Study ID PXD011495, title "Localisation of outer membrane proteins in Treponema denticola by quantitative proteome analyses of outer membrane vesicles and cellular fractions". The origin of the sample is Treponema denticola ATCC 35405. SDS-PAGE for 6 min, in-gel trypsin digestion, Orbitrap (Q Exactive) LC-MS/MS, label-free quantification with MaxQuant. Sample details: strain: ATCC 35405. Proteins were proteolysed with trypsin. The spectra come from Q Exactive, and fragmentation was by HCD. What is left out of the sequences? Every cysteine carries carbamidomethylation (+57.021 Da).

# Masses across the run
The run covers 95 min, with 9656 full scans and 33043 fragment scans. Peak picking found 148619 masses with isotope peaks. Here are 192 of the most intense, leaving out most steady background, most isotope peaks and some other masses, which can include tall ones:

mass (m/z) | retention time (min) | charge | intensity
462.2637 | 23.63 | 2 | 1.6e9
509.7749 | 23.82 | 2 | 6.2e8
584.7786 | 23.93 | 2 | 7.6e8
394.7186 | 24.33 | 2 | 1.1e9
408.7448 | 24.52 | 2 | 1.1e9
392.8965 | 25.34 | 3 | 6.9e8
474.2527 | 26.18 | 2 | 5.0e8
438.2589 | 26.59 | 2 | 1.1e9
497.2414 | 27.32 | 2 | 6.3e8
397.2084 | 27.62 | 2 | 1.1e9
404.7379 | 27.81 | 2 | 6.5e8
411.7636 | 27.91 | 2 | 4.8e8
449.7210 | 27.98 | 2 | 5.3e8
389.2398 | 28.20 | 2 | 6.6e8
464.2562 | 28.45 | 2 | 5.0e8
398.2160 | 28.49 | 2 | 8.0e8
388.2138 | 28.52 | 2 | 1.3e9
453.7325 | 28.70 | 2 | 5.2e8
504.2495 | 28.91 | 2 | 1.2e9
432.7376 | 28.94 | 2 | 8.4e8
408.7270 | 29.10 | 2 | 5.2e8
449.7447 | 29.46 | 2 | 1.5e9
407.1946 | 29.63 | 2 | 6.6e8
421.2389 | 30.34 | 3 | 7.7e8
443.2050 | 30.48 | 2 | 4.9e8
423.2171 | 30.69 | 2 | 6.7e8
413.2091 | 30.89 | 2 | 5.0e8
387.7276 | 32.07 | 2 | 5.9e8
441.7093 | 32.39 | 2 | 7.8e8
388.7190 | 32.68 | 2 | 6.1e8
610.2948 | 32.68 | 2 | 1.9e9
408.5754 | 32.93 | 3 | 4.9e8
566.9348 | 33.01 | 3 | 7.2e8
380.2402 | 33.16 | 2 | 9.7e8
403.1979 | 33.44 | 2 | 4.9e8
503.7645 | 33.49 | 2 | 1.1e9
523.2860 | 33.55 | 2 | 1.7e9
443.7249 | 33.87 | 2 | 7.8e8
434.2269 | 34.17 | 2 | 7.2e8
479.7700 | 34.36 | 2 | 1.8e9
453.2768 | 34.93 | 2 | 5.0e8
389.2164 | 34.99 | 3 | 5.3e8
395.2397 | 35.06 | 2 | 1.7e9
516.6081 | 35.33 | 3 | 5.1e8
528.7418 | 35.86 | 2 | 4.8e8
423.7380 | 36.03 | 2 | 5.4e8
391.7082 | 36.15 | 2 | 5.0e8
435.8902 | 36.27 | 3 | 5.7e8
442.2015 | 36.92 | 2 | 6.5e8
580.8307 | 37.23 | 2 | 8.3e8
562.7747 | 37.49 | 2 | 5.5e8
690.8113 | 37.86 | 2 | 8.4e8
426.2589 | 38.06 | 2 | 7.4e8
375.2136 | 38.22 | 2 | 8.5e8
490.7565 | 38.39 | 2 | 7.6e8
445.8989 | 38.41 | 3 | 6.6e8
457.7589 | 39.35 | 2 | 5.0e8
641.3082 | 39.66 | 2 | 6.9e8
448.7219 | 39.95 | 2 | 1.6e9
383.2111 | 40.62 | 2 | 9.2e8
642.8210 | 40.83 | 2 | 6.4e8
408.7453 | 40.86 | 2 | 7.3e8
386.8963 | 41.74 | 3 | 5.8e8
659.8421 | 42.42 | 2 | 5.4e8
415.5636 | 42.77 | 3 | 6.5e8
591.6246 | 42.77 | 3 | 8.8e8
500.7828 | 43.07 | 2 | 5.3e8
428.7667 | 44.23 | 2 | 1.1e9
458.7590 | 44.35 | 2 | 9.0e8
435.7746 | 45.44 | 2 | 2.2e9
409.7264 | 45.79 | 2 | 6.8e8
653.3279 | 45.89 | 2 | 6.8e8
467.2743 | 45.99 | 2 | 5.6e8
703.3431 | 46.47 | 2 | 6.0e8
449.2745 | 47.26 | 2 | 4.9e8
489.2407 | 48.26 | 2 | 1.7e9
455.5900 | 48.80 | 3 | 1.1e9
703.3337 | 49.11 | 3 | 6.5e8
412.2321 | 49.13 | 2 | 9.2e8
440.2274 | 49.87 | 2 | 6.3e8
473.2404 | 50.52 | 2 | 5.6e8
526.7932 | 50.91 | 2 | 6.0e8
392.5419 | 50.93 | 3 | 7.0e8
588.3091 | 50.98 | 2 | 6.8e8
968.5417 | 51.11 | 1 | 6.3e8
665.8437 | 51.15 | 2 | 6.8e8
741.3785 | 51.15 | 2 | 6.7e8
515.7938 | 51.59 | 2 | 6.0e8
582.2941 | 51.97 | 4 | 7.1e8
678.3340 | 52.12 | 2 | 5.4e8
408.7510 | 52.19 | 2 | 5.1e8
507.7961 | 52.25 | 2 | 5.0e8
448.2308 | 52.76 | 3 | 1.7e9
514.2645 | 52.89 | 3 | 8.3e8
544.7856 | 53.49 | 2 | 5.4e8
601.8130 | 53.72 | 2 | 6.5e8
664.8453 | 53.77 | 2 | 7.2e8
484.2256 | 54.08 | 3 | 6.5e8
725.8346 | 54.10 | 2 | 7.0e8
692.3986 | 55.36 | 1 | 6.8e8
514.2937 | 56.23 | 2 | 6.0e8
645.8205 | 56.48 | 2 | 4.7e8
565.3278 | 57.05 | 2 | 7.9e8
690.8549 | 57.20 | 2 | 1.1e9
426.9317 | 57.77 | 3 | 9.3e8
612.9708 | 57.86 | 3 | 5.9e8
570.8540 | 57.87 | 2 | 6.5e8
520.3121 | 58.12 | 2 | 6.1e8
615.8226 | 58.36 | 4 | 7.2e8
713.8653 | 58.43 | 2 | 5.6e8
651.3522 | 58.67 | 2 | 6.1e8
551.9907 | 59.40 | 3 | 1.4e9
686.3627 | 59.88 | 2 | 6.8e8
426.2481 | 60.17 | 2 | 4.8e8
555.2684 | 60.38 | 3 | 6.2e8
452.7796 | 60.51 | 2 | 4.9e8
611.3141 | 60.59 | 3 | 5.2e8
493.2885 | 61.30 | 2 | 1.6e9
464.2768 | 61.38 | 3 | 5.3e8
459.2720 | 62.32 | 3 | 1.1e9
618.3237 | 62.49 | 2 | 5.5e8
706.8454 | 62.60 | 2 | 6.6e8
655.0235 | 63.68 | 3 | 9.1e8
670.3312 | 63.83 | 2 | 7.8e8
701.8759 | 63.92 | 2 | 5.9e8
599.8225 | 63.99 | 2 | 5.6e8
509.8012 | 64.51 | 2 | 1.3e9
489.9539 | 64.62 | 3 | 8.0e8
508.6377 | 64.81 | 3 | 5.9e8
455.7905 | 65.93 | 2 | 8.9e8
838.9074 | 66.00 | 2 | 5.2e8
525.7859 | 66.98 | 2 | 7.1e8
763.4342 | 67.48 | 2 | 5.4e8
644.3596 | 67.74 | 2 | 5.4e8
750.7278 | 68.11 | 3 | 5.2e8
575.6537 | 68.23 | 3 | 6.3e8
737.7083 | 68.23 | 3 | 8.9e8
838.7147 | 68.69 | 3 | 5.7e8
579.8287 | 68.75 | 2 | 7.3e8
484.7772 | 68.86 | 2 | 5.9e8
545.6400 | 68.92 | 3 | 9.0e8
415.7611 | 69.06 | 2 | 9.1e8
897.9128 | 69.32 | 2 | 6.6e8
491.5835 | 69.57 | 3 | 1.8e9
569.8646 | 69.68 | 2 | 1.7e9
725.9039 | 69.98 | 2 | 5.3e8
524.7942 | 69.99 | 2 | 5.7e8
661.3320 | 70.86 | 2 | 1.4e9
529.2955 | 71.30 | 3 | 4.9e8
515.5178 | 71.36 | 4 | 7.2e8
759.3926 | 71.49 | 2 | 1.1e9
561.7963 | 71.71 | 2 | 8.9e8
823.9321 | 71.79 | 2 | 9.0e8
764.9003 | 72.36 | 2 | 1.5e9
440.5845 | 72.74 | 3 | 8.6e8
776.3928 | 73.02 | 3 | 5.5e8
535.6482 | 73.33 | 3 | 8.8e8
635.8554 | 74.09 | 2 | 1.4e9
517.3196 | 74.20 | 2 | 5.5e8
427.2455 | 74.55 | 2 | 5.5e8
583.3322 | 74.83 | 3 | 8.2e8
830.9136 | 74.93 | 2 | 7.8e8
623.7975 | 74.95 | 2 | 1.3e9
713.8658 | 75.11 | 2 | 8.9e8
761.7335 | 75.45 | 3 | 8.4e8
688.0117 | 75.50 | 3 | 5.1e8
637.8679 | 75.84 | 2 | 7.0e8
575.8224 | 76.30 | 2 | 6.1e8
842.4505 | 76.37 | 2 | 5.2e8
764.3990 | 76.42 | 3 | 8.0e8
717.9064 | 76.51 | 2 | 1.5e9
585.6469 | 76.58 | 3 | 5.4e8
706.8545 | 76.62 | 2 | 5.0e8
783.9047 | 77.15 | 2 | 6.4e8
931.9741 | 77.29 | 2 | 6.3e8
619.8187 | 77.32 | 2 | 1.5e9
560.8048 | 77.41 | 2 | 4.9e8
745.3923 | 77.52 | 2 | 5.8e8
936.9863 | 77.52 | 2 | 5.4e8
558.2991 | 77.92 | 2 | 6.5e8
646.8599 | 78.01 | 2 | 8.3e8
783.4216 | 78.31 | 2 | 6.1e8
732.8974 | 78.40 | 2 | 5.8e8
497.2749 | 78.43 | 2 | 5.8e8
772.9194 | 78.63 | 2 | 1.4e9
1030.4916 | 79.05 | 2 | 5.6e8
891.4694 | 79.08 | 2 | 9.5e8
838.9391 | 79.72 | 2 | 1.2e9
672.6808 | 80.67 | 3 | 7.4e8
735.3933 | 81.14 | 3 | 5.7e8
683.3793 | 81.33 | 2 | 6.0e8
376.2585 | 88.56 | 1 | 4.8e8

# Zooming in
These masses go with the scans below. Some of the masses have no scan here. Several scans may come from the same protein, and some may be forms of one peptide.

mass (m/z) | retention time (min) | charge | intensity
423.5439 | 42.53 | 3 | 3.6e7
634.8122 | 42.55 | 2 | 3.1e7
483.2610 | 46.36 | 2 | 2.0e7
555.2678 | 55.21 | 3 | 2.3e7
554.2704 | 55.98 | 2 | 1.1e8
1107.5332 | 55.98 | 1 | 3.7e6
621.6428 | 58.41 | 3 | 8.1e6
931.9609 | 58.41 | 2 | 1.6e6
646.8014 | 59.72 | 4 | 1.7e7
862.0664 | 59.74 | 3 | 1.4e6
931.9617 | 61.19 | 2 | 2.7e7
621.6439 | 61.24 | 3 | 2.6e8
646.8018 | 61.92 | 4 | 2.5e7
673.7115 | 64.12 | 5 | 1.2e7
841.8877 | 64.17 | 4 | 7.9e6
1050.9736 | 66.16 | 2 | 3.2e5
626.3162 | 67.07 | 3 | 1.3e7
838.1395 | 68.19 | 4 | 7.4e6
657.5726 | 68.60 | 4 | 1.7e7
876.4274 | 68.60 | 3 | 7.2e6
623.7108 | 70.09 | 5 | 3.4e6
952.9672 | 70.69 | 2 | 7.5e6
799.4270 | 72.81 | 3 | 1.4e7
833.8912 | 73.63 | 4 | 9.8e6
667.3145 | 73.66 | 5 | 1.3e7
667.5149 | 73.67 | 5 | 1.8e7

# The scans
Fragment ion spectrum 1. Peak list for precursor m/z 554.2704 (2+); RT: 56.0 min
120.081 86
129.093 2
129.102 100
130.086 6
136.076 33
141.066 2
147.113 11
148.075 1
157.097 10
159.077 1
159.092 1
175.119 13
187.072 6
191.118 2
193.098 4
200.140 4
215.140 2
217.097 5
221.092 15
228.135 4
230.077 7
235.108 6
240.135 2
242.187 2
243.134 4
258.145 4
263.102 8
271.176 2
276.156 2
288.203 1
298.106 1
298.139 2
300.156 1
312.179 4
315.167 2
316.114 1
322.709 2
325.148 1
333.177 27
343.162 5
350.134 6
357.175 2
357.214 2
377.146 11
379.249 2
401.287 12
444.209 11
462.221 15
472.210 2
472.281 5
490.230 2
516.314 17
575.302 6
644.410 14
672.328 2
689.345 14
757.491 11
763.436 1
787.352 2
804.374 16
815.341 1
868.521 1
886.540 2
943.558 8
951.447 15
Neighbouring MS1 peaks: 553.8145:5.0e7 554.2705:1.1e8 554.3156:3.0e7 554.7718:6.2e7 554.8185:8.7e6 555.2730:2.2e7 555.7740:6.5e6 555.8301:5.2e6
Peaks accounted for:
147.113,y1
276.156,y2
333.177,y3
462.221,y4
575.302,y5
689.345,y6
804.374,y7
951.447,y8
157.097,b2
130.086,y1-NH3
258.145,y2-H2O
315.167,y3-H2O
444.209,y4-H2O
672.328,y6-NH3
787.352,y7-NH3
129.102,a2
159.077,internal-EG-CO
187.072,internal-EG
200.140,internal-NL-CO
215.140,internal-LE-CO
228.135,internal-NL
230.077,internal-DN
235.108,internal-FD-CO
243.134,internal-LE
263.102,internal-FD
298.106,internal-EGE-H2O
300.156,internal-LEG
316.114,internal-EGE
343.162,internal-DNL
357.175,internal-NLE
377.146,internal-FDN
490.230,internal-FDNL
120.081,imm(F)
Proposed peptide: GVFDNLEGEK
Estimated probability: 0.99
Other candidates: none in contention
Apparently also in the isolation window: YGELKDILR (2+), giving y1 175.119, b2 221.092, y2 288.203, b3 350.134, y3 401.287, y4 516.314, y5 644.410, y6 757.491, y7 886.540, y8 943.558

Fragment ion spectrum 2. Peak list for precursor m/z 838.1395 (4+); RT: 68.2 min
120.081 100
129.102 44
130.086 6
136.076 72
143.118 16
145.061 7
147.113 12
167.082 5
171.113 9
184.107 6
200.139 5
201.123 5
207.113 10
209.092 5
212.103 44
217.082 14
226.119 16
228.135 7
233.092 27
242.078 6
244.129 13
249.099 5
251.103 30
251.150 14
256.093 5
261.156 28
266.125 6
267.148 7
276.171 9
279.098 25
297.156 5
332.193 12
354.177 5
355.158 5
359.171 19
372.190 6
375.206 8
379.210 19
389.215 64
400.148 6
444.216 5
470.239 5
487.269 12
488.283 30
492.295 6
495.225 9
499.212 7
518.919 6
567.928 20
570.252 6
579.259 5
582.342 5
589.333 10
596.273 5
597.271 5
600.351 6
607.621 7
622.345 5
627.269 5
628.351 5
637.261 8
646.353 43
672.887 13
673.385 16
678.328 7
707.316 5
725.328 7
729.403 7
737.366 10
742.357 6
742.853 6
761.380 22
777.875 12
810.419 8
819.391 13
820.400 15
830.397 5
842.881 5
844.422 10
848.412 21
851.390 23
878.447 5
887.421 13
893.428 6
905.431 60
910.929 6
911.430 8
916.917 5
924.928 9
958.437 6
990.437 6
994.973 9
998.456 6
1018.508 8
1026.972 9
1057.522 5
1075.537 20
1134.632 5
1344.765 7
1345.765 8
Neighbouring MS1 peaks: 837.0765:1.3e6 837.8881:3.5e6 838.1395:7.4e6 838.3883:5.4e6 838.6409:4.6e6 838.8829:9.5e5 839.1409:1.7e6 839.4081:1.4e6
Peaks accounted for:
147.113,y1
261.156,y2
332.193,y3
389.215,y4
488.283,y5
589.333,y6
646.353,y7
761.380,y8
848.412,y9
905.431,y10
1018.508,y11
1075.537,y12
279.098,b2
637.261,b5
878.447,b7
916.917,b15(2+)
990.437,b16(2+)
129.102,y1-H2O
130.086,y1-NH3
244.129,y2-NH3
372.190,y4-NH3
830.397,y9-H2O
887.421,y10-H2O
444.216,y10-H2O(2+)
1057.522,y12-H2O
251.103,a2
143.118,internal-GL-CO
145.061,internal-GS
171.113,internal-GL
184.107,internal-PN-CO
201.123,internal-TV
212.103,internal-PN
228.135,internal-GLG
266.125,internal-HQ
276.171,internal-FK
359.171,internal-PNF
375.206,internal-FGLG
487.269,internal-PNFK
600.351,internal-PNFKL
120.081,imm(F)
136.076,imm(Y)
Proposed peptide: YDPNFKLEDKDMHQAM[+15.9949]FFGLGSDGTVGANK isolated at M+1
Estimated probability: 0.80
Other candidates: YDPNFKLEDKDM[+15.9949]HQAMFFGLGSDGTVGANK isolated at M+1 (0.20)
Localization is not certain.

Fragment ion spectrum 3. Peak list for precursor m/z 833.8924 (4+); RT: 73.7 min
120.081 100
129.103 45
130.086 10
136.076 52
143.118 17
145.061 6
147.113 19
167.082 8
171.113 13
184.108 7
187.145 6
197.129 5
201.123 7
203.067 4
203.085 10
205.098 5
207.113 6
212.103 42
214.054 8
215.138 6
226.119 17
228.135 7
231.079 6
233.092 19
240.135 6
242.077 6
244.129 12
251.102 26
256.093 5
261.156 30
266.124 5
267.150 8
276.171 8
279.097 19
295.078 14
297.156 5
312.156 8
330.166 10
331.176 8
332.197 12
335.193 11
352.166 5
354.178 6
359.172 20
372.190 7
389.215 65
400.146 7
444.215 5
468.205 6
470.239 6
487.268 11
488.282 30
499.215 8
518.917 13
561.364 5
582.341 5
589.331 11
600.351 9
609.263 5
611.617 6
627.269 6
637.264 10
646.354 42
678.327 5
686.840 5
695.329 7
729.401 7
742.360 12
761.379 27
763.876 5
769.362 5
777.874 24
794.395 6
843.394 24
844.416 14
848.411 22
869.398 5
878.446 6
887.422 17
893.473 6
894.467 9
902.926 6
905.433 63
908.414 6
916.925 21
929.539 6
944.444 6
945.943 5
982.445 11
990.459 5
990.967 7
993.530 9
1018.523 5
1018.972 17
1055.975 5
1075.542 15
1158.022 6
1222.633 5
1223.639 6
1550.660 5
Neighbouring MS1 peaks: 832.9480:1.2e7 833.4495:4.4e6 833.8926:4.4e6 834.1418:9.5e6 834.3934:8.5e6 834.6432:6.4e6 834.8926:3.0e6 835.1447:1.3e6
Peaks accounted for:
147.113,y1
261.156,y2
332.197,y3
389.215,y4
488.282,y5
589.331,y6
646.354,y7
761.379,y8
848.411,y9
905.433,y10
1018.523,y11
1075.542,y12
279.097,b2
637.264,b5
878.446,b7
916.925,b15(2+)
611.617,b15(3+)
982.445,b16(2+)
1055.975,b17(2+)
1158.022,b19(2+)
129.103,y1-H2O
130.086,y1-NH3
244.129,y2-NH3
372.190,y4-NH3
887.422,y10-H2O
444.215,y10-H2O(2+)
742.360,y15-NH3(2+)
777.874,y16-NH3(2+)
990.459,b8-NH3
908.414,b15-NH3(2+)
251.102,a2
143.118,internal-GL-CO
145.061,internal-GS
171.113,internal-GL
184.108,internal-PN-CO
201.123,internal-TV
203.067,internal-SD
203.085,internal-AM
205.098,internal-FG
212.103,internal-PN
228.135,internal-GLG
266.124,internal-HQ
276.171,internal-FK
352.166,internal-FFG
359.172,internal-PNF
468.205,internal-MHQA
487.268,internal-PNFK
600.351,internal-PNFKL
120.081,imm(F)
136.076,imm(Y)
Proposed peptide: YDPNFKLEDKDMHQAMFFGLGSDGTVGANK
Estimated probability: 0.99
Other candidates: none in contention

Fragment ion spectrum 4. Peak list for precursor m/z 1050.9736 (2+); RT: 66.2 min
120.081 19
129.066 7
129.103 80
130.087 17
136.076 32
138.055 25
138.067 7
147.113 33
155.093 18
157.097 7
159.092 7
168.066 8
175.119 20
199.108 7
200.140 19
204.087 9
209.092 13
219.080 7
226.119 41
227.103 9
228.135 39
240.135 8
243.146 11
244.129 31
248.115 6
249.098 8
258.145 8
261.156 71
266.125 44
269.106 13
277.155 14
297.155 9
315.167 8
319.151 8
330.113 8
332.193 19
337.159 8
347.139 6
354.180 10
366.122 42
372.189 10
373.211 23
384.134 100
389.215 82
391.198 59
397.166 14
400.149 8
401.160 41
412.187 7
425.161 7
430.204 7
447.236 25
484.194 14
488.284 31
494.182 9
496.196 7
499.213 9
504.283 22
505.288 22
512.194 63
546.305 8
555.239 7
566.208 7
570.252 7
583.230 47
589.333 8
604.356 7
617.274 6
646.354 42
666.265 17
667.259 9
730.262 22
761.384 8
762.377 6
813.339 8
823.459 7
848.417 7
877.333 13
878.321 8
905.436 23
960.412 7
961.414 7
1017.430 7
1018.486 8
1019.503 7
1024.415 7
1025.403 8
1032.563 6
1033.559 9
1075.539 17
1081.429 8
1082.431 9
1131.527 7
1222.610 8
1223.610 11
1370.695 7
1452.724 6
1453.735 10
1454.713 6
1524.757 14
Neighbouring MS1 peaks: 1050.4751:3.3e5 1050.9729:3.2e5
Peaks accounted for:
147.113,y1
261.156,y2
332.193,y3
389.215,y4
488.284,y5
589.333,y6
646.354,y7
761.384,y8
848.417,y9
905.436,y10
1075.539,y12
1222.610,y13
384.134,b3
512.194,b4
583.230,b5
730.262,b6
877.333,b7
1081.429,b9
129.103,y1-H2O
130.087,y1-NH3
243.146,y2-H2O
244.129,y2-NH3
315.167,y3-NH3
372.189,y4-NH3
1452.724,y15-CH4SO
366.122,b3-H2O
494.182,b4-H2O
566.208,b5-NH3
666.265,b6-CH4SO
813.339,b7-CH4SO
960.412,b8-CH4SO
1017.430,b9-CH4SO
219.080,a2
555.239,a5
129.066,internal-GA
157.097,internal-VG
228.135,internal-GLG
240.135,internal-LGS-H2O
258.145,internal-LGS
266.125,internal-HQ
269.106,internal-MH
347.139,internal-QAM[+15.9949]
397.166,internal-MHQ
120.081,imm(F)
961.414,b8-CH4SO+i
1082.431,b9+i
1223.610,y13+i
1453.735,y15-CH4SO+i
Proposed peptide: DMHQAM[+15.9949]FFGLGSDGTVGANK isolated at M+2
Estimated probability: 0.99
Other candidates: none in contention

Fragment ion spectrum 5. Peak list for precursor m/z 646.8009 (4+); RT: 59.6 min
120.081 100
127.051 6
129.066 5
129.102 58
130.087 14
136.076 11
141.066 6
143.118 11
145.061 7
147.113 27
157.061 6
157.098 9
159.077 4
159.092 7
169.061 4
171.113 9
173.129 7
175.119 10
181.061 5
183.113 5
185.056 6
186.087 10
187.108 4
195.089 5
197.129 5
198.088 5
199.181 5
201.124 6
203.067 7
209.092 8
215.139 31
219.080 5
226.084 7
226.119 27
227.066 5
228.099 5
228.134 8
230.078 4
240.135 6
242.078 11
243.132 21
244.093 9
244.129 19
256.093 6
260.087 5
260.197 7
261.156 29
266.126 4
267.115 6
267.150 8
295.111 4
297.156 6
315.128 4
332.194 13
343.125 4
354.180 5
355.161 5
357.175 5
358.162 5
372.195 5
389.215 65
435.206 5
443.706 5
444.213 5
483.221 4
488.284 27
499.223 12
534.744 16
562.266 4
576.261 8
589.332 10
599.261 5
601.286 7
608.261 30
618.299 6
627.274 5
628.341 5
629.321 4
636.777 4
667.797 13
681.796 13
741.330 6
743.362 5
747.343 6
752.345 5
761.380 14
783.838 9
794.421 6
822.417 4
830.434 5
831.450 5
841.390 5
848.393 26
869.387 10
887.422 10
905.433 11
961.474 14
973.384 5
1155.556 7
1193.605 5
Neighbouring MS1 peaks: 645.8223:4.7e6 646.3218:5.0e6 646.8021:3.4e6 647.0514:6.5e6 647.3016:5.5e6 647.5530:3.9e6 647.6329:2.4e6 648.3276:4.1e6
Compared with scan 3, the neutral mass is about 748.37 Da lighter. Shared peaks include that scan's y1, y2, y3, y4, y5, y6, y8 and y10. Shifted by that mass, divided by the ion's charge: scan 3's b16(2+) to 608.261 (b10(2+) here), b17(2+) to 681.796 (b11(2+) here), b19(2+) to 783.838 (b13(2+) here).
Peaks accounted for:
147.113,y1
261.156,y2
332.194,y3
389.215,y4
488.284,y5
589.332,y6
761.380,y8
905.433,y10
618.299,y18(3+)
243.132,b2
358.162,b3
601.286,b5
869.387,b7
499.223,b8(2+)
534.744,b9(2+)
608.261,b10(2+)
681.796,b11(2+)
783.838,b13(2+)
129.102,y1-H2O
130.087,y1-NH3
244.129,y2-NH3
628.341,y7-H2O
629.321,y7-NH3
887.422,y10-H2O
444.213,y10-H2O(2+)
599.261,b10-H2O(2+)
215.139,a2
841.390,a7
127.051,internal-GS-H2O
129.066,internal-GA
141.066,internal-GT-H2O
143.118,internal-GL-CO
145.061,internal-GS
157.098,internal-VG
159.077,internal-GT
171.113,internal-GL
173.129,internal-TV-CO
183.113,internal-TV-H2O
185.056,internal-SD-H2O
186.087,internal-AN
201.124,internal-TV
203.067,internal-SD
219.080,internal-AM[+15.9949]
228.134,internal-GLG
242.078,internal-GSD-H2O
260.087,internal-GSD
266.126,internal-HQ
267.115,internal-M[+15.9949]F-CO
295.111,internal-M[+15.9949]F
120.081,imm(F)
Proposed peptide: LEDKDMHQAM[+15.9949]FFGLGSDGTVGANK
Estimated probability: 0.99
Other candidates: none in contention

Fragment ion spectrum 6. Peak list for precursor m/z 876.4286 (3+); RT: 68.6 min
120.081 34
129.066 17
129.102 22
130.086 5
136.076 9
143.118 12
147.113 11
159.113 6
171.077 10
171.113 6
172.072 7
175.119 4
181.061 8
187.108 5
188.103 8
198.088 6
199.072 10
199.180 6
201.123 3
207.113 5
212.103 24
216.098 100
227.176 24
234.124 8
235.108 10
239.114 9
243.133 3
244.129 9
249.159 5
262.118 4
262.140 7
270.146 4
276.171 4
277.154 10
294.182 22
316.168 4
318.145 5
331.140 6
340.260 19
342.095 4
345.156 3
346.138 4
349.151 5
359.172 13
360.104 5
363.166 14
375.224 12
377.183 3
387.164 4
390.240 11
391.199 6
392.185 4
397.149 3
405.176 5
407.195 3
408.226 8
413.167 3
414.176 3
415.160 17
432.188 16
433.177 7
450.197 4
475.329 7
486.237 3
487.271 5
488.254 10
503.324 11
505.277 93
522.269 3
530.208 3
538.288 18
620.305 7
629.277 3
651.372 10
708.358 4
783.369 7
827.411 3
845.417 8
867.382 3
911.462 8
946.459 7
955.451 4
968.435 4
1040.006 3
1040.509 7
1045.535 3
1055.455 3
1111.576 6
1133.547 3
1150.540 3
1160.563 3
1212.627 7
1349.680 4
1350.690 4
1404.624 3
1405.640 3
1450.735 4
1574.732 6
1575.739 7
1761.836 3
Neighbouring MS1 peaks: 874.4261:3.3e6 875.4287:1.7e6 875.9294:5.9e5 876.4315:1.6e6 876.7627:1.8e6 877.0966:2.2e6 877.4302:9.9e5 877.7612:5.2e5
Peaks accounted for:
147.113,y1
294.182,y2
408.226,y3
505.277,y4
620.305,y5
783.369,y6
392.185,y6(2+)
911.462,y7
1111.576,y9
1212.627,y10
1349.680,y11
1450.735,y12
1040.006,y18(2+)
216.098,b2
363.166,b3
450.197,b4
129.102,y1-H2O
130.086,y1-NH3
276.171,y2-H2O
277.154,y2-NH3
391.199,y3-NH3
488.254,y4-NH3
1761.836,y15-H2O
198.088,b2-H2O
199.072,b2-NH3
345.156,b3-H2O
346.138,b3-NH3
432.188,b4-H2O
433.177,b4-NH3
188.103,a2
143.118,internal-GI-CO
159.113,internal-SV-CO
171.113,internal-GI
187.108,internal-SV
201.123,internal-VT
207.113,internal-FS-CO
212.103,internal-PN
234.124,internal-NF-CO
235.108,internal-FS
239.114,internal-TH
243.133,internal-IE
244.129,internal-SVG
262.118,internal-NF
331.140,internal-NFS-H2O
342.095,internal-EDD-H2O
349.151,internal-NFS
359.172,internal-PNF
360.104,internal-EDD
407.195,internal-KYD
120.081,imm(F)
136.076,imm(Y)
1350.690,y11+i
Proposed peptide: TNFSVGIEDDVTHTSIKYDPNFK
Estimated probability: 0.99
Other candidates: none in contention

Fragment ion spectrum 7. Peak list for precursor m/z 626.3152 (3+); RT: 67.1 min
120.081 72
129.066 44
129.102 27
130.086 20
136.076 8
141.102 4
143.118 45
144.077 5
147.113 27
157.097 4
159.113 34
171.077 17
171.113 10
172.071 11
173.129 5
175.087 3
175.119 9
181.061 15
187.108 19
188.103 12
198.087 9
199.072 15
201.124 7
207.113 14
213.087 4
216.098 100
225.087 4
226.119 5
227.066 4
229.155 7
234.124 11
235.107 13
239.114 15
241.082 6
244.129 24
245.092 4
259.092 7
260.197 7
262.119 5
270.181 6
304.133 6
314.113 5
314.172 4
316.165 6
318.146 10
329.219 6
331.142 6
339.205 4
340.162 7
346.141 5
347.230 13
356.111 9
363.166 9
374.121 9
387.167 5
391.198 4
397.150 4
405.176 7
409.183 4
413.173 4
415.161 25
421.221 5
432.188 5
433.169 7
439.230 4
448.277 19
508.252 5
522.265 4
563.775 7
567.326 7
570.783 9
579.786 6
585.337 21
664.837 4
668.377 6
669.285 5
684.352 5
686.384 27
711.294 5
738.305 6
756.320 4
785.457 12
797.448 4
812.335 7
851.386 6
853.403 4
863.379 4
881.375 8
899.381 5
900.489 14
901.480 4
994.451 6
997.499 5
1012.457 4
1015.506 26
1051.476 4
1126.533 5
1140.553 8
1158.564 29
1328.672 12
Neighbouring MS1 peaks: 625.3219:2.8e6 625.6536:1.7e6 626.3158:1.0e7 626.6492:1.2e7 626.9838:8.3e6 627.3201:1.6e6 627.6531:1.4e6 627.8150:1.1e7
Against scan 6, the neutral mass is about 750.34 Da lighter. The peaks in common include scan 6's b2, b3 and y1. Shifted by that mass, divided by the ion's charge: that scan's y18(2+) to 664.837 (y12(2+) here).
Peaks accounted for:
147.113,y1
260.197,y2
347.230,y3
448.277,y4
585.337,y5
686.384,y6
785.457,y7
1015.506,y9
508.252,y9(2+)
1158.564,y10
579.786,y10(2+)
1328.672,y12
664.837,y12(2+)
216.098,b2
363.166,b3
129.102,y1-H2O
130.086,y1-NH3
329.219,y3-H2O
567.326,y5-H2O
668.377,y6-H2O
997.499,y9-H2O
1140.553,y10-H2O
570.783,y10-H2O(2+)
198.087,b2-H2O
199.072,b2-NH3
346.141,b3-NH3
432.188,b4-H2O
433.169,b4-NH3
188.103,a2
143.118,internal-GI-CO
157.097,internal-VG
159.113,internal-SV-CO
171.113,internal-GI
173.129,internal-VT-CO
187.108,internal-SV
201.124,internal-VT
207.113,internal-FS-CO
226.119,internal-SVG-H2O
234.124,internal-NF-CO
235.107,internal-FS
239.114,internal-TH
241.082,internal-E[+14.0157]D-H2O
244.129,internal-SVG
259.092,internal-E[+14.0157]D
262.119,internal-NF
270.181,internal-VGI
314.172,internal-GIE[+14.0157]
340.162,internal-THT
356.111,internal-E[+14.0157]DD-H2O
374.121,internal-E[+14.0157]DD
391.198,internal-FSVG
439.230,internal-VTHT
120.081,imm(F)
Proposed peptide: TNFSVGIE[+14.0157]DDVTHTSIK
Estimated probability: 0.90
Other candidates: none in contention

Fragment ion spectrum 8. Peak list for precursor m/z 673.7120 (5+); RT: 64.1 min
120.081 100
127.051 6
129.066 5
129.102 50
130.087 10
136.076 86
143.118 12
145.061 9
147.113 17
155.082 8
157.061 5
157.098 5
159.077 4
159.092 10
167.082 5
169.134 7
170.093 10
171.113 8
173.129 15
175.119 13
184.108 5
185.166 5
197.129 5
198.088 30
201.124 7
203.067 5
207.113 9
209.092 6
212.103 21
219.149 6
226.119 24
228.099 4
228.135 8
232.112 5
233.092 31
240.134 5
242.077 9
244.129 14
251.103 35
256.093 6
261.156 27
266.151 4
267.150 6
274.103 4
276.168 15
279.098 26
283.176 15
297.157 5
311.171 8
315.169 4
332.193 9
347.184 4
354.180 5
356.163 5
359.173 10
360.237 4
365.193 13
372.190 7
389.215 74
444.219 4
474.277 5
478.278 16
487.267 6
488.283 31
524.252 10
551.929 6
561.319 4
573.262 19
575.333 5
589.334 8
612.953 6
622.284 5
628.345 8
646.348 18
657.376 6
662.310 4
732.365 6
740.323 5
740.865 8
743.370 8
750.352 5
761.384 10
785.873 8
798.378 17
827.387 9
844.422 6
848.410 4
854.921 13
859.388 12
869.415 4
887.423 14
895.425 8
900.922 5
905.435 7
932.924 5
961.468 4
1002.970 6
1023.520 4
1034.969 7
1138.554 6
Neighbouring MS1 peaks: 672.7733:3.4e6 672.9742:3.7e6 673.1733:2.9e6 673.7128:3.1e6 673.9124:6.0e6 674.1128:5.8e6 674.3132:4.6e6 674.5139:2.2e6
Against scan 3, the neutral mass is about 31.98 Da heavier. Shared peaks include that scan's y3, y4, y5, y6, y7, y8, y9 and y10.
Peaks accounted for:
147.113,y1
261.156,y2
332.193,y3
389.215,y4
488.283,y5
589.334,y6
646.348,y7
761.384,y8
848.410,y9
905.435,y10
279.098,b2
129.102,y1-H2O
130.087,y1-NH3
244.129,y2-NH3
315.169,y3-NH3
372.190,y4-NH3
628.345,y7-H2O
743.370,y8-H2O
887.423,y10-H2O
444.219,y10-H2O(2+)
750.352,y15-NH3(2+)
251.103,a2
127.051,internal-GS-H2O
129.066,internal-GA
143.118,internal-GL-CO
145.061,internal-GS
157.098,internal-VG
159.077,internal-GT
171.113,internal-GL
173.129,internal-TV-CO
184.108,internal-PN-CO
201.124,internal-TV
203.067,internal-SD
212.103,internal-PN
228.135,internal-GLG
256.093,internal-DGT-H2O
274.103,internal-DGT
359.173,internal-PNF
487.267,internal-PNFK
120.081,imm(F)
136.076,imm(Y)
Proposed peptide: YDPNFKLEDKDM[+15.9949]HQAM[+15.9949]FFGLGSDGTVGANK
Estimated probability: 0.90
Other candidates: none in contention

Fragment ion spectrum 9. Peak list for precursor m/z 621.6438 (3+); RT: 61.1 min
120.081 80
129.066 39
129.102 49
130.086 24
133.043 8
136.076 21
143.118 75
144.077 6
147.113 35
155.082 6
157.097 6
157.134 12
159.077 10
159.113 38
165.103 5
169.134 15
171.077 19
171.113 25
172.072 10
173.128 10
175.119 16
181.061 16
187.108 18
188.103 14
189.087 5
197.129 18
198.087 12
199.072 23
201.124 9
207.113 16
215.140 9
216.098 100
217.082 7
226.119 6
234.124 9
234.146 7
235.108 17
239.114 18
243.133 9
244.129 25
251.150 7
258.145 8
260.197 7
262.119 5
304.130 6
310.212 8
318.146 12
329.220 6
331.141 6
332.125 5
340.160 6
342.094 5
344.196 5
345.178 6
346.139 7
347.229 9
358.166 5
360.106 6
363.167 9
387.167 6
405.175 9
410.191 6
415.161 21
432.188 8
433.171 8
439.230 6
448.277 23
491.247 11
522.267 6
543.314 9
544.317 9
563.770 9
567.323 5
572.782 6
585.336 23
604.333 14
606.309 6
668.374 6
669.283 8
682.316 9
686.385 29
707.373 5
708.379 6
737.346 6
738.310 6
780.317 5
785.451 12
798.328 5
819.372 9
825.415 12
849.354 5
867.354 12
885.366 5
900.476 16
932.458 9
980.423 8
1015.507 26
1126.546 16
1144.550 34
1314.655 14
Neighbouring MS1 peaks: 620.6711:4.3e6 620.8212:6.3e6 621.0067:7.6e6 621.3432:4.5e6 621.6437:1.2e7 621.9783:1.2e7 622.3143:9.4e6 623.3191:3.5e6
Relative to scan 7, the neutral mass is about 14.01 Da lighter. Recurring here: that scan's y1, y2, y3, y4, y5, y6, y7 and y9. Moved by the same mass, divided by the ion's charge: that scan's y10 to 1144.550, y10(2+) to 572.782, y12 to 1314.655.
Peaks accounted for:
147.113,y1
260.197,y2
347.229,y3
448.277,y4
585.336,y5
686.385,y6
785.451,y7
900.476,y8
1015.507,y9
1144.550,y10
572.782,y10(2+)
1314.655,y12
216.098,b2
363.167,b3
129.102,y1-H2O
130.086,y1-NH3
329.220,y3-H2O
567.323,y5-H2O
668.374,y6-H2O
1126.546,y10-H2O
563.770,y10-H2O(2+)
198.087,b2-H2O
199.072,b2-NH3
346.139,b3-NH3
432.188,b4-H2O
433.171,b4-NH3
188.103,a2
226.119,internal-SVG-H2O
244.129,internal-SVG
340.160,internal-THT
342.094,internal-EDD-H2O
360.106,internal-EDD
439.230,internal-VTHT
120.081,imm(F)
Proposed peptide: TNFSVGIEDDVTHTSIK
Estimated probability: 0.99
Other candidates: none in contention

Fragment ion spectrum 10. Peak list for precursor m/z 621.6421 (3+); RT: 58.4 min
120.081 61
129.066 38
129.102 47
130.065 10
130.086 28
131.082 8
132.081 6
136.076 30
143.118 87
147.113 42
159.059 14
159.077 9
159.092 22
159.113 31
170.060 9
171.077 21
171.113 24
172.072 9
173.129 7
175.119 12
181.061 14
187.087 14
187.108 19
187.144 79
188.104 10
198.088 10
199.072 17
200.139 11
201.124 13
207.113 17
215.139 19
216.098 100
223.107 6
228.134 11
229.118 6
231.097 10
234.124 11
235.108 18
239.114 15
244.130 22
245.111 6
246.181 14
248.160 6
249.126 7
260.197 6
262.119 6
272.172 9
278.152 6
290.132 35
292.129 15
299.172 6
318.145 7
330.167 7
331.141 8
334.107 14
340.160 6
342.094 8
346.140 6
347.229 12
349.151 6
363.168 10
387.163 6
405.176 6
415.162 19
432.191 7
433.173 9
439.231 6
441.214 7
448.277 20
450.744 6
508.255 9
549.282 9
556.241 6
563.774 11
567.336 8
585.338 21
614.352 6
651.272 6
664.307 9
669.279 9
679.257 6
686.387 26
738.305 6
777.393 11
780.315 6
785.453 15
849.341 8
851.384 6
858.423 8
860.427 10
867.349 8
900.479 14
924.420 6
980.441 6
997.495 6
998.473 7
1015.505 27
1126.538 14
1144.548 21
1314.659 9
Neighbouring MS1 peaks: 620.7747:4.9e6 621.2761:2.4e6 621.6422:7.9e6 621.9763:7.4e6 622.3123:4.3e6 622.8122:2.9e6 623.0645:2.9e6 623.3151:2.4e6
The same precursor as scan 9, but 3 min earlier. The peaks in common include scan 9's y4, y5, y6, y7, y8, y9, y10 and y12.
Peaks accounted for:
147.113,y1
260.197,y2
347.229,y3
448.277,y4
585.338,y5
686.387,y6
785.453,y7
900.479,y8
450.744,y8(2+)
1015.505,y9
508.255,y9(2+)
1144.548,y10
1314.659,y12
216.098,b2
363.168,b3
129.102,y1-H2O
130.086,y1-NH3
997.495,y9-H2O
998.473,y9-NH3
1126.538,y10-H2O
563.774,y10-H2O(2+)
198.088,b2-H2O
199.072,b2-NH3
346.140,b3-NH3
432.191,b4-H2O
433.173,b4-NH3
188.104,a2
244.130,internal-SVG
331.141,internal-NFS-H2O
340.160,internal-THT
349.151,internal-NFS
439.231,internal-VTHT
120.081,imm(F)
Proposed peptide: TNFSVGIEDDVTHTSIK
Estimated probability: 0.99
Other candidates: none in contention

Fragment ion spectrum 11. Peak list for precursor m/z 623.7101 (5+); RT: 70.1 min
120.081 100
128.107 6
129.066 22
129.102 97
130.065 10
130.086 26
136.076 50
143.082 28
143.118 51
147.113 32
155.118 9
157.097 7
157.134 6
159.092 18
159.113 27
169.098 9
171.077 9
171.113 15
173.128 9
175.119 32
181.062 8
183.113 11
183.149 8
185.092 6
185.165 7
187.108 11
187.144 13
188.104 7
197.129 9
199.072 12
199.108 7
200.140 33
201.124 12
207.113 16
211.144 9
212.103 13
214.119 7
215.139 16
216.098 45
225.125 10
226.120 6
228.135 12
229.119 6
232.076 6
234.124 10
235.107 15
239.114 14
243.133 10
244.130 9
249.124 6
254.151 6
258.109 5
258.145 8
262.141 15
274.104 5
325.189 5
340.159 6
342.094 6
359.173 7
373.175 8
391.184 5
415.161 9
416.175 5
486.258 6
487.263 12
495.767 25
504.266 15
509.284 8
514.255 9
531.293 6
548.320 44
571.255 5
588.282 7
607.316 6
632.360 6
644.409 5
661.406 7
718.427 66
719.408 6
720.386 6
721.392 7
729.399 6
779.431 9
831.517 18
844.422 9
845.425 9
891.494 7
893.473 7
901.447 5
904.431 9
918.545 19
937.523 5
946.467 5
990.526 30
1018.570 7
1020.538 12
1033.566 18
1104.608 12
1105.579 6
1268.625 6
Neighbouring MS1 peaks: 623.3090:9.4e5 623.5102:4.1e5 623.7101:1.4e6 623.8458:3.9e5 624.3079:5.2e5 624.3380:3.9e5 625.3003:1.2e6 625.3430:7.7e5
Peaks accounted for:
147.113,y1
262.141,y2
391.184,y3
504.266,y4
632.360,y5
779.431,y6
893.473,y7
990.526,y8
495.767,y8(2+)
1268.625,y10
216.098,b2
129.102,y1-H2O
130.086,y1-NH3
244.130,y2-H2O
373.175,y3-H2O
486.258,y4-H2O
199.072,b2-NH3
588.282,b6-H2O
188.104,a2
340.159,internal-THT
359.173,internal-PNF
729.399,internal-PNFKLE
120.081,imm(F)
136.076,imm(Y)
Proposed peptide: TNFSVGIEDDVTHTSIKYDPNFKLEDK isolated at M+2
Estimated probability: 0.90
Other candidates: none in contention

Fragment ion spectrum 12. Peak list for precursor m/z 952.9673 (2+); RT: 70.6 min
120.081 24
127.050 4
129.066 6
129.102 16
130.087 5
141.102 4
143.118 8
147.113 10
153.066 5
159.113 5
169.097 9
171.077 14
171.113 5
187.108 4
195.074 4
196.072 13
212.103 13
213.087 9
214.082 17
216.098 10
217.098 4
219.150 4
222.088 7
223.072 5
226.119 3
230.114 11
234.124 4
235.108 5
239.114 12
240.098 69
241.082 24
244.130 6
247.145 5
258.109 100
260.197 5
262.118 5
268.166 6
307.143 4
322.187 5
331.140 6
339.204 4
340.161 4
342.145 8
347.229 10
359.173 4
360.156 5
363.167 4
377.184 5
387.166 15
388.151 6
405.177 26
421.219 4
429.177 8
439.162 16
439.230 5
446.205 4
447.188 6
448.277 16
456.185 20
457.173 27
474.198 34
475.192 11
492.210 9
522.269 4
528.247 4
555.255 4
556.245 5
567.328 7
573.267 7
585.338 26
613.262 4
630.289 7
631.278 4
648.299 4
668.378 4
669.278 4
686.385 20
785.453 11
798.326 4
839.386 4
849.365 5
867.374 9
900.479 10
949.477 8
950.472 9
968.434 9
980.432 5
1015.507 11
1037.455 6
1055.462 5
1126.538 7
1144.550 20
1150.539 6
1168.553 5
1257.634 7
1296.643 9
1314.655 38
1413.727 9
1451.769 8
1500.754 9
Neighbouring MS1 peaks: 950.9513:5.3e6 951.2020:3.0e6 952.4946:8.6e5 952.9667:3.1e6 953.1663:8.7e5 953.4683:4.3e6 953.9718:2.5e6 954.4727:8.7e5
Relative to scan 9, the neutral mass is about 42.01 Da heavier. Recurring here: that scan's y4, y5, y6, y7, y8, y9, y10 and y12. Shifted by that mass: that scan's b2 to 258.109, b3 to 405.177.
Peaks accounted for:
147.113,y1
260.197,y2
347.229,y3
448.277,y4
585.338,y5
686.385,y6
785.453,y7
900.479,y8
1015.507,y9
1144.550,y10
1257.634,y11
1314.655,y12
1413.727,y13
1500.754,y14
258.109,b2
405.177,b3
492.210,b4
648.299,b6
129.102,y1-H2O
130.087,y1-NH3
567.328,y5-H2O
668.378,y6-H2O
1126.538,y10-H2O
1296.643,y12-H2O
240.098,b2-H2O
241.082,b2-NH3
387.166,b3-H2O
388.151,b3-NH3
474.198,b4-H2O
573.267,b5-H2O
630.289,b6-H2O
631.278,b6-NH3
230.114,a2
377.184,a3
143.118,internal-GI-CO
159.113,internal-SV-CO
169.097,internal-SV-H2O
171.113,internal-GI
187.108,internal-SV
217.098,internal-FS-H2O
226.119,internal-SVG-H2O
234.124,internal-NF-CO
235.108,internal-FS
239.114,internal-TH
244.130,internal-SVG
262.118,internal-NF
340.161,internal-THT
439.230,internal-VTHT
120.081,imm(F)
Proposed peptide: [+42.0106]-TNFSVGIEDDVTHTSIK
Estimated probability: 0.80
Other candidates: another sequence or form (0.20)

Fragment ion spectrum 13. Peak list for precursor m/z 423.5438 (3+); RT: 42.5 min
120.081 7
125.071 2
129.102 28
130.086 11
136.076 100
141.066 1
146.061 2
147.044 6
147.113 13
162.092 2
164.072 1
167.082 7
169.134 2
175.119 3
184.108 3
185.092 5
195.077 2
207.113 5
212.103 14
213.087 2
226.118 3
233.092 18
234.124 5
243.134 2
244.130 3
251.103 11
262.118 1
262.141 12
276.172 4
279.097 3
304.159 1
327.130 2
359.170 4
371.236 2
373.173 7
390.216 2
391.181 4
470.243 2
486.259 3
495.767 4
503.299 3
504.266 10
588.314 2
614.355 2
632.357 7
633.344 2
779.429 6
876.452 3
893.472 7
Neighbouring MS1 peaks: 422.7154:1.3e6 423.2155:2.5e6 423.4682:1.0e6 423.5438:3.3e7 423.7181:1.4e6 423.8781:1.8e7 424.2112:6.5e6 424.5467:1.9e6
Peaks accounted for:
147.113,y1
262.141,y2
391.181,y3
504.266,y4
632.357,y5
779.429,y6
390.216,y6(2+)
893.472,y7
495.767,y8(2+)
279.097,b2
129.102,y1-H2O
130.086,y1-NH3
244.130,y2-H2O
373.173,y3-H2O
486.259,y4-H2O
614.355,y5-H2O
876.452,y7-NH3
251.103,a2
184.108,internal-PN-CO
185.092,internal-DP-CO
212.103,internal-PN
213.087,internal-DP
234.124,internal-NF-CO
243.134,internal-LE
262.118,internal-NF
276.172,internal-FK
327.130,internal-DPN
359.170,internal-PNF
503.299,internal-NFKL
120.081,imm(F)
136.076,imm(Y)
Proposed peptide: YDPNFKLEDK
Estimated probability: 0.99
Other candidates: none in contention

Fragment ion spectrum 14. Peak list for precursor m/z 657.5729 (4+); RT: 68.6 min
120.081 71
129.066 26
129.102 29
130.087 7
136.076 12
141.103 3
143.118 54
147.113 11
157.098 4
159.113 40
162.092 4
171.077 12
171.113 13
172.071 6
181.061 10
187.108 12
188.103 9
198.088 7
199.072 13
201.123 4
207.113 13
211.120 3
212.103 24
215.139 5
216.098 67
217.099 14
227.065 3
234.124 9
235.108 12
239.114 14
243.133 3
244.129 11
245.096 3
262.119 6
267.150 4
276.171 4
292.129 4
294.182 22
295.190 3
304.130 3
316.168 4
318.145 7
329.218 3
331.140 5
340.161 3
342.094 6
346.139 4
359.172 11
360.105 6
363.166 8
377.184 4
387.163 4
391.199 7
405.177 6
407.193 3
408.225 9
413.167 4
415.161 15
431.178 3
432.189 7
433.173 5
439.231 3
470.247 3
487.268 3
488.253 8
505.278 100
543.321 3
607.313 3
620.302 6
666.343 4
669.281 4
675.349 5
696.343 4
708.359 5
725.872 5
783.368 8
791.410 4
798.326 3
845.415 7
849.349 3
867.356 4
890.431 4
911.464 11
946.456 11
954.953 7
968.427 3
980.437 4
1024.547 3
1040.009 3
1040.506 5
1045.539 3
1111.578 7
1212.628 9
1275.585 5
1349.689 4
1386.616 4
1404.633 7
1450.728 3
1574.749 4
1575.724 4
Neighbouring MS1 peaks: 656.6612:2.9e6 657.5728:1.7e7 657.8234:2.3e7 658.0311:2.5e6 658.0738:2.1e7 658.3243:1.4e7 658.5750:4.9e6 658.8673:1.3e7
Same neutral mass as scan 6, in a different charge state and at about the same time. Recurring here: scan 6's y5, y6, y7, y9, y10, y11, y12 and y18(2+).
Peaks accounted for:
147.113,y1
294.182,y2
408.225,y3
505.278,y4
620.302,y5
783.368,y6
911.464,y7
1024.547,y8
1111.578,y9
1212.628,y10
1349.689,y11
675.349,y11(2+)
1450.728,y12
725.872,y12(2+)
890.431,y15(2+)
954.953,y16(2+)
1040.009,y18(2+)
216.098,b2
363.166,b3
129.102,y1-H2O
130.087,y1-NH3
276.171,y2-H2O
391.199,y3-NH3
487.268,y4-H2O
488.253,y4-NH3
666.343,y11-H2O(2+)
198.088,b2-H2O
199.072,b2-NH3
346.139,b3-NH3
432.189,b4-H2O
433.173,b4-NH3
188.103,a2
143.118,internal-GI-CO
157.098,internal-VG
159.113,internal-SV-CO
171.113,internal-GI
187.108,internal-SV
201.123,internal-VT
207.113,internal-FS-CO
211.120,internal-TH-CO
212.103,internal-PN
215.139,internal-IE-CO
217.099,internal-FS-H2O
234.124,internal-NF-CO
235.108,internal-FS
239.114,internal-TH
243.133,internal-IE
244.129,internal-SVG
262.119,internal-NF
329.218,internal-SIK
340.161,internal-THT
342.094,internal-EDD-H2O
359.172,internal-PNF
360.105,internal-EDD
407.193,internal-KYD
431.178,internal-DDVT
439.231,internal-VTHT
120.081,imm(F)
136.076,imm(Y)
1040.506,y18(2+)+i
Proposed peptide: TNFSVGIEDDVTHTSIKYDPNFK
Estimated probability: 0.99
Other candidates: none in contention

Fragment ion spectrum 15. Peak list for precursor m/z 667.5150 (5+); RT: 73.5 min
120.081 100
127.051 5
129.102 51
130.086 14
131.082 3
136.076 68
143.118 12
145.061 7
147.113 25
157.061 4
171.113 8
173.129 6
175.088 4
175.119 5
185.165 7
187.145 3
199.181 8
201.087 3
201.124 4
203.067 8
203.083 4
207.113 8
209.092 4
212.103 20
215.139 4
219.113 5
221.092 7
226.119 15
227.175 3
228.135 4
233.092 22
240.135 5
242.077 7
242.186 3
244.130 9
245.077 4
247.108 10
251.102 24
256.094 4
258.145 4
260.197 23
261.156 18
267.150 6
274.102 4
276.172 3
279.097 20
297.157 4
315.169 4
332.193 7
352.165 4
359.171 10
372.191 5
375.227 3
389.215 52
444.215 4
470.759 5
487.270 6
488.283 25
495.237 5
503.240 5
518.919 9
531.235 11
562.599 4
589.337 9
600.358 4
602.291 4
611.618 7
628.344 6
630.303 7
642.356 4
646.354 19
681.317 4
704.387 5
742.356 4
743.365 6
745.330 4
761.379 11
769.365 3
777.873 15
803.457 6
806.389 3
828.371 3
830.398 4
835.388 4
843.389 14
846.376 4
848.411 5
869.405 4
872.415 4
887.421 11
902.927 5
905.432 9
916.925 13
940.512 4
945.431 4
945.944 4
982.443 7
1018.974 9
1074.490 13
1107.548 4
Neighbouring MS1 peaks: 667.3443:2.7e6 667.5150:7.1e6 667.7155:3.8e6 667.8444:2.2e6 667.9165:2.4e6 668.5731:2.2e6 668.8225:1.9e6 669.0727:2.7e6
Peaks accounted for:
147.113,y1
261.156,y2
131.082,y2(2+)
332.193,y3
389.215,y4
488.283,y5
589.337,y6
646.354,y7
761.379,y8
848.411,y9
905.432,y10
279.097,b2
916.925,b15(2+)
611.618,b15(3+)
982.443,b16(2+)
129.102,y1-H2O
130.086,y1-NH3
244.130,y2-NH3
315.169,y3-NH3
372.191,y4-NH3
628.344,y7-H2O
743.365,y8-H2O
830.398,y9-H2O
887.421,y10-H2O
444.215,y10-H2O(2+)
742.356,y15-NH3(2+)
777.873,y16-NH3(2+)
495.237,b8-H2O(2+)
251.102,a2
127.051,internal-GS-H2O
143.118,internal-GL-CO
145.061,internal-GS
171.113,internal-GL
173.129,internal-TV-CO
201.124,internal-TV
203.067,internal-SD
203.083,internal-AM
212.103,internal-PN
228.135,internal-GLG
240.135,internal-LGS-H2O
242.186,internal-KL
245.077,internal-ED
256.094,internal-DGT-H2O
258.145,internal-LGS
274.102,internal-DGT
276.172,internal-FK
352.165,internal-FFG
359.171,internal-PNF
487.270,internal-PNFK
120.081,imm(F)
136.076,imm(Y)
Proposed peptide: YDPNFKLEDKDMHQAMFFGLGSDGTVGANK isolated at M+1
Estimated probability: 0.90
Other candidates: none in contention

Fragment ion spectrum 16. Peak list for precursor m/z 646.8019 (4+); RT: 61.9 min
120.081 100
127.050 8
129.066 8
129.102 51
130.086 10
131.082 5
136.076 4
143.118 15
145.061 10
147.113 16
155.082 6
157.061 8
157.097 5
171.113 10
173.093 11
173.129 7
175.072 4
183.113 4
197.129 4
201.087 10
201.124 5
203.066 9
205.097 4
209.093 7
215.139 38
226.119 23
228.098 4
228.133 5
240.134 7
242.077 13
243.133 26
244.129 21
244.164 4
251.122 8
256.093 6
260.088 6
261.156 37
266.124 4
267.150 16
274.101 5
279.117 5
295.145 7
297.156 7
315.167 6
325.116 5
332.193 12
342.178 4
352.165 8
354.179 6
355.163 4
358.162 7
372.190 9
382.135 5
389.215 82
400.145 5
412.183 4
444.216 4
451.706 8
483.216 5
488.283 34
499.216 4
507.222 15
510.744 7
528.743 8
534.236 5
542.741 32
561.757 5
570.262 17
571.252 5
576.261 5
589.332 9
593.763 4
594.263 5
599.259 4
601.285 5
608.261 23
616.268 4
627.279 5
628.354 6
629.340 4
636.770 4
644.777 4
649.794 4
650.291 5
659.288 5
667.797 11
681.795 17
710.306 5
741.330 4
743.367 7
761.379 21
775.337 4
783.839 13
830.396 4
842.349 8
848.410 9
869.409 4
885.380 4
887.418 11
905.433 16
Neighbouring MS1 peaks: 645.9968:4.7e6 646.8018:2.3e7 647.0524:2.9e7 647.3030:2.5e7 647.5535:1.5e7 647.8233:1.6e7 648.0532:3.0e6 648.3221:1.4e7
The same precursor as scan 5, but 2 min later. A modification may sit on another residue here, which would move the fragments between the two sites. Recurring here: that scan's y1, y2, y3, y4, y5, y6, y8 and y10.
Peaks accounted for:
147.113,y1
261.156,y2
131.082,y2(2+)
332.193,y3
389.215,y4
488.283,y5
589.332,y6
761.379,y8
848.410,y9
905.433,y10
243.133,b2
358.162,b3
601.285,b5
885.380,b7
507.222,b8(2+)
542.741,b9(2+)
608.261,b10(2+)
681.795,b11(2+)
783.839,b13(2+)
129.102,y1-H2O
130.086,y1-NH3
244.129,y2-NH3
315.167,y3-NH3
372.190,y4-NH3
743.367,y8-H2O
830.396,y9-H2O
887.418,y10-H2O
444.216,y10-H2O(2+)
599.259,b10-H2O(2+)
215.139,a2
127.050,internal-GS-H2O
129.066,internal-GA
143.118,internal-GL-CO
145.061,internal-GS
157.097,internal-VG
171.113,internal-GL
173.129,internal-TV-CO
175.072,internal-SD-CO
183.113,internal-TV-H2O
201.124,internal-TV
203.066,internal-SD
205.097,internal-FG
228.133,internal-GLG
242.077,internal-GSD-H2O
251.122,internal-MF-CO
256.093,internal-DGT-H2O
260.088,internal-GSD
266.124,internal-HQ
267.150,internal-FF-CO
274.101,internal-DGT
279.117,internal-MF
295.145,internal-FF
342.178,internal-VGAN
352.165,internal-FFG
120.081,imm(F)
Proposed peptide: LEDKDM[+15.9949]HQAMFFGLGSDGTVGANK
Estimated probability: 0.98
Other candidates: none in contention

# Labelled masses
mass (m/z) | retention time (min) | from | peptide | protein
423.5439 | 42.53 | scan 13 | YDPNFKLEDK | Pyruvate ferredoxin/flavodoxin oxidoreductase family protein (Q73PY0)
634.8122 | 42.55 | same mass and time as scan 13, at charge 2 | YDPNFKLEDK | Pyruvate ferredoxin/flavodoxin oxidoreductase family protein (Q73PY0)
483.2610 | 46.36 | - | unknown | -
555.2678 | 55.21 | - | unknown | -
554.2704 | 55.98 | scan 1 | GVFDNLEGEK | Pyruvate ferredoxin/flavodoxin oxidoreductase family protein (Q73PY0)
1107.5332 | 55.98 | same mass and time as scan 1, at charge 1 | GVFDNLEGEK | Pyruvate ferredoxin/flavodoxin oxidoreductase family protein (Q73PY0)
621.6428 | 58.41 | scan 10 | TNFSVGIEDDVTHTSIK | Pyruvate ferredoxin/flavodoxin oxidoreductase family protein (Q73PY0)
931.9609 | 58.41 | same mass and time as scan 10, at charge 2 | TNFSVGIEDDVTHTSIK | Pyruvate ferredoxin/flavodoxin oxidoreductase family protein (Q73PY0)
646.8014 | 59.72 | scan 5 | LEDKDMHQAM[+15.9949]FFGLGSDGTVGANK | Pyruvate ferredoxin/flavodoxin oxidoreductase family protein (Q73PY0)
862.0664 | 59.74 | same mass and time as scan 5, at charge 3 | LEDKDMHQAM[+15.9949]FFGLGSDGTVGANK | Pyruvate ferredoxin/flavodoxin oxidoreductase family protein (Q73PY0)
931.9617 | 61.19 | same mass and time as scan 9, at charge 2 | TNFSVGIEDDVTHTSIK | Pyruvate ferredoxin/flavodoxin oxidoreductase family protein (Q73PY0)
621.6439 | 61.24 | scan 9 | TNFSVGIEDDVTHTSIK | Pyruvate ferredoxin/flavodoxin oxidoreductase family protein (Q73PY0)
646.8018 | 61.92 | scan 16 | LEDKDM[+15.9949]HQAMFFGLGSDGTVGANK | Pyruvate ferredoxin/flavodoxin oxidoreductase family protein (Q73PY0)
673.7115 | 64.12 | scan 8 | YDPNFKLEDKDM[+15.9949]HQAM[+15.9949]FFGLGSDGTVGANK | Pyruvate ferredoxin/flavodoxin oxidoreductase family protein (Q73PY0)
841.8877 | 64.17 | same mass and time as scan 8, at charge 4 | YDPNFKLEDKDM[+15.9949]HQAM[+15.9949]FFGLGSDGTVGANK | Pyruvate ferredoxin/flavodoxin oxidoreductase family protein (Q73PY0)
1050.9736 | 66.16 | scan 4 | DMHQAM[+15.9949]FFGLGSDGTVGANK isolated at M+2 | Pyruvate ferredoxin/flavodoxin oxidoreductase family protein (Q73PY0)
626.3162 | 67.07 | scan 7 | TNFSVGIE[+14.0157]DDVTHTSIK | Pyruvate ferredoxin/flavodoxin oxidoreductase family protein (Q73PY0)
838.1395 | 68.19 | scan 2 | YDPNFKLEDKDMHQAM[+15.9949]FFGLGSDGTVGANK isolated at M+1 (site uncertain) | Pyruvate ferredoxin/flavodoxin oxidoreductase family protein (Q73PY0)
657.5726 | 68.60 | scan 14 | TNFSVGIEDDVTHTSIKYDPNFK | Pyruvate ferredoxin/flavodoxin oxidoreductase family protein (Q73PY0)
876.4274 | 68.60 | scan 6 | TNFSVGIEDDVTHTSIKYDPNFK | Pyruvate ferredoxin/flavodoxin oxidoreductase family protein (Q73PY0)
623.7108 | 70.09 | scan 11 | TNFSVGIEDDVTHTSIKYDPNFKLEDK isolated at M+2 | Pyruvate ferredoxin/flavodoxin oxidoreductase family protein (Q73PY0)
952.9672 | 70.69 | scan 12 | [+42.0106]-TNFSVGIEDDVTHTSIK (uncertain) | Pyruvate ferredoxin/flavodoxin oxidoreductase family protein (Q73PY0), if the peptide is right
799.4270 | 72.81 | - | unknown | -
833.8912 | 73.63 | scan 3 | YDPNFKLEDKDMHQAMFFGLGSDGTVGANK | Pyruvate ferredoxin/flavodoxin oxidoreductase family protein (Q73PY0)
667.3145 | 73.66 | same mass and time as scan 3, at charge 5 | YDPNFKLEDKDMHQAMFFGLGSDGTVGANK | Pyruvate ferredoxin/flavodoxin oxidoreductase family protein (Q73PY0)
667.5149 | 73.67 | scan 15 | YDPNFKLEDKDMHQAMFFGLGSDGTVGANK isolated at M+1 | Pyruvate ferredoxin/flavodoxin oxidoreductase family protein (Q73PY0)

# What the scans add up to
- Scans 1, 2, 3, 4, 5, 6, 7, 8, 9, 10, 11, 13, 14, 15 and 16: 8 peptides of Pyruvate ferredoxin/flavodoxin oxidoreductase family protein (TDE_0665, Q73PY0). These scans cover residues 386-395 and 397-443 of its 1186 residues. Scan 12 may belong here too.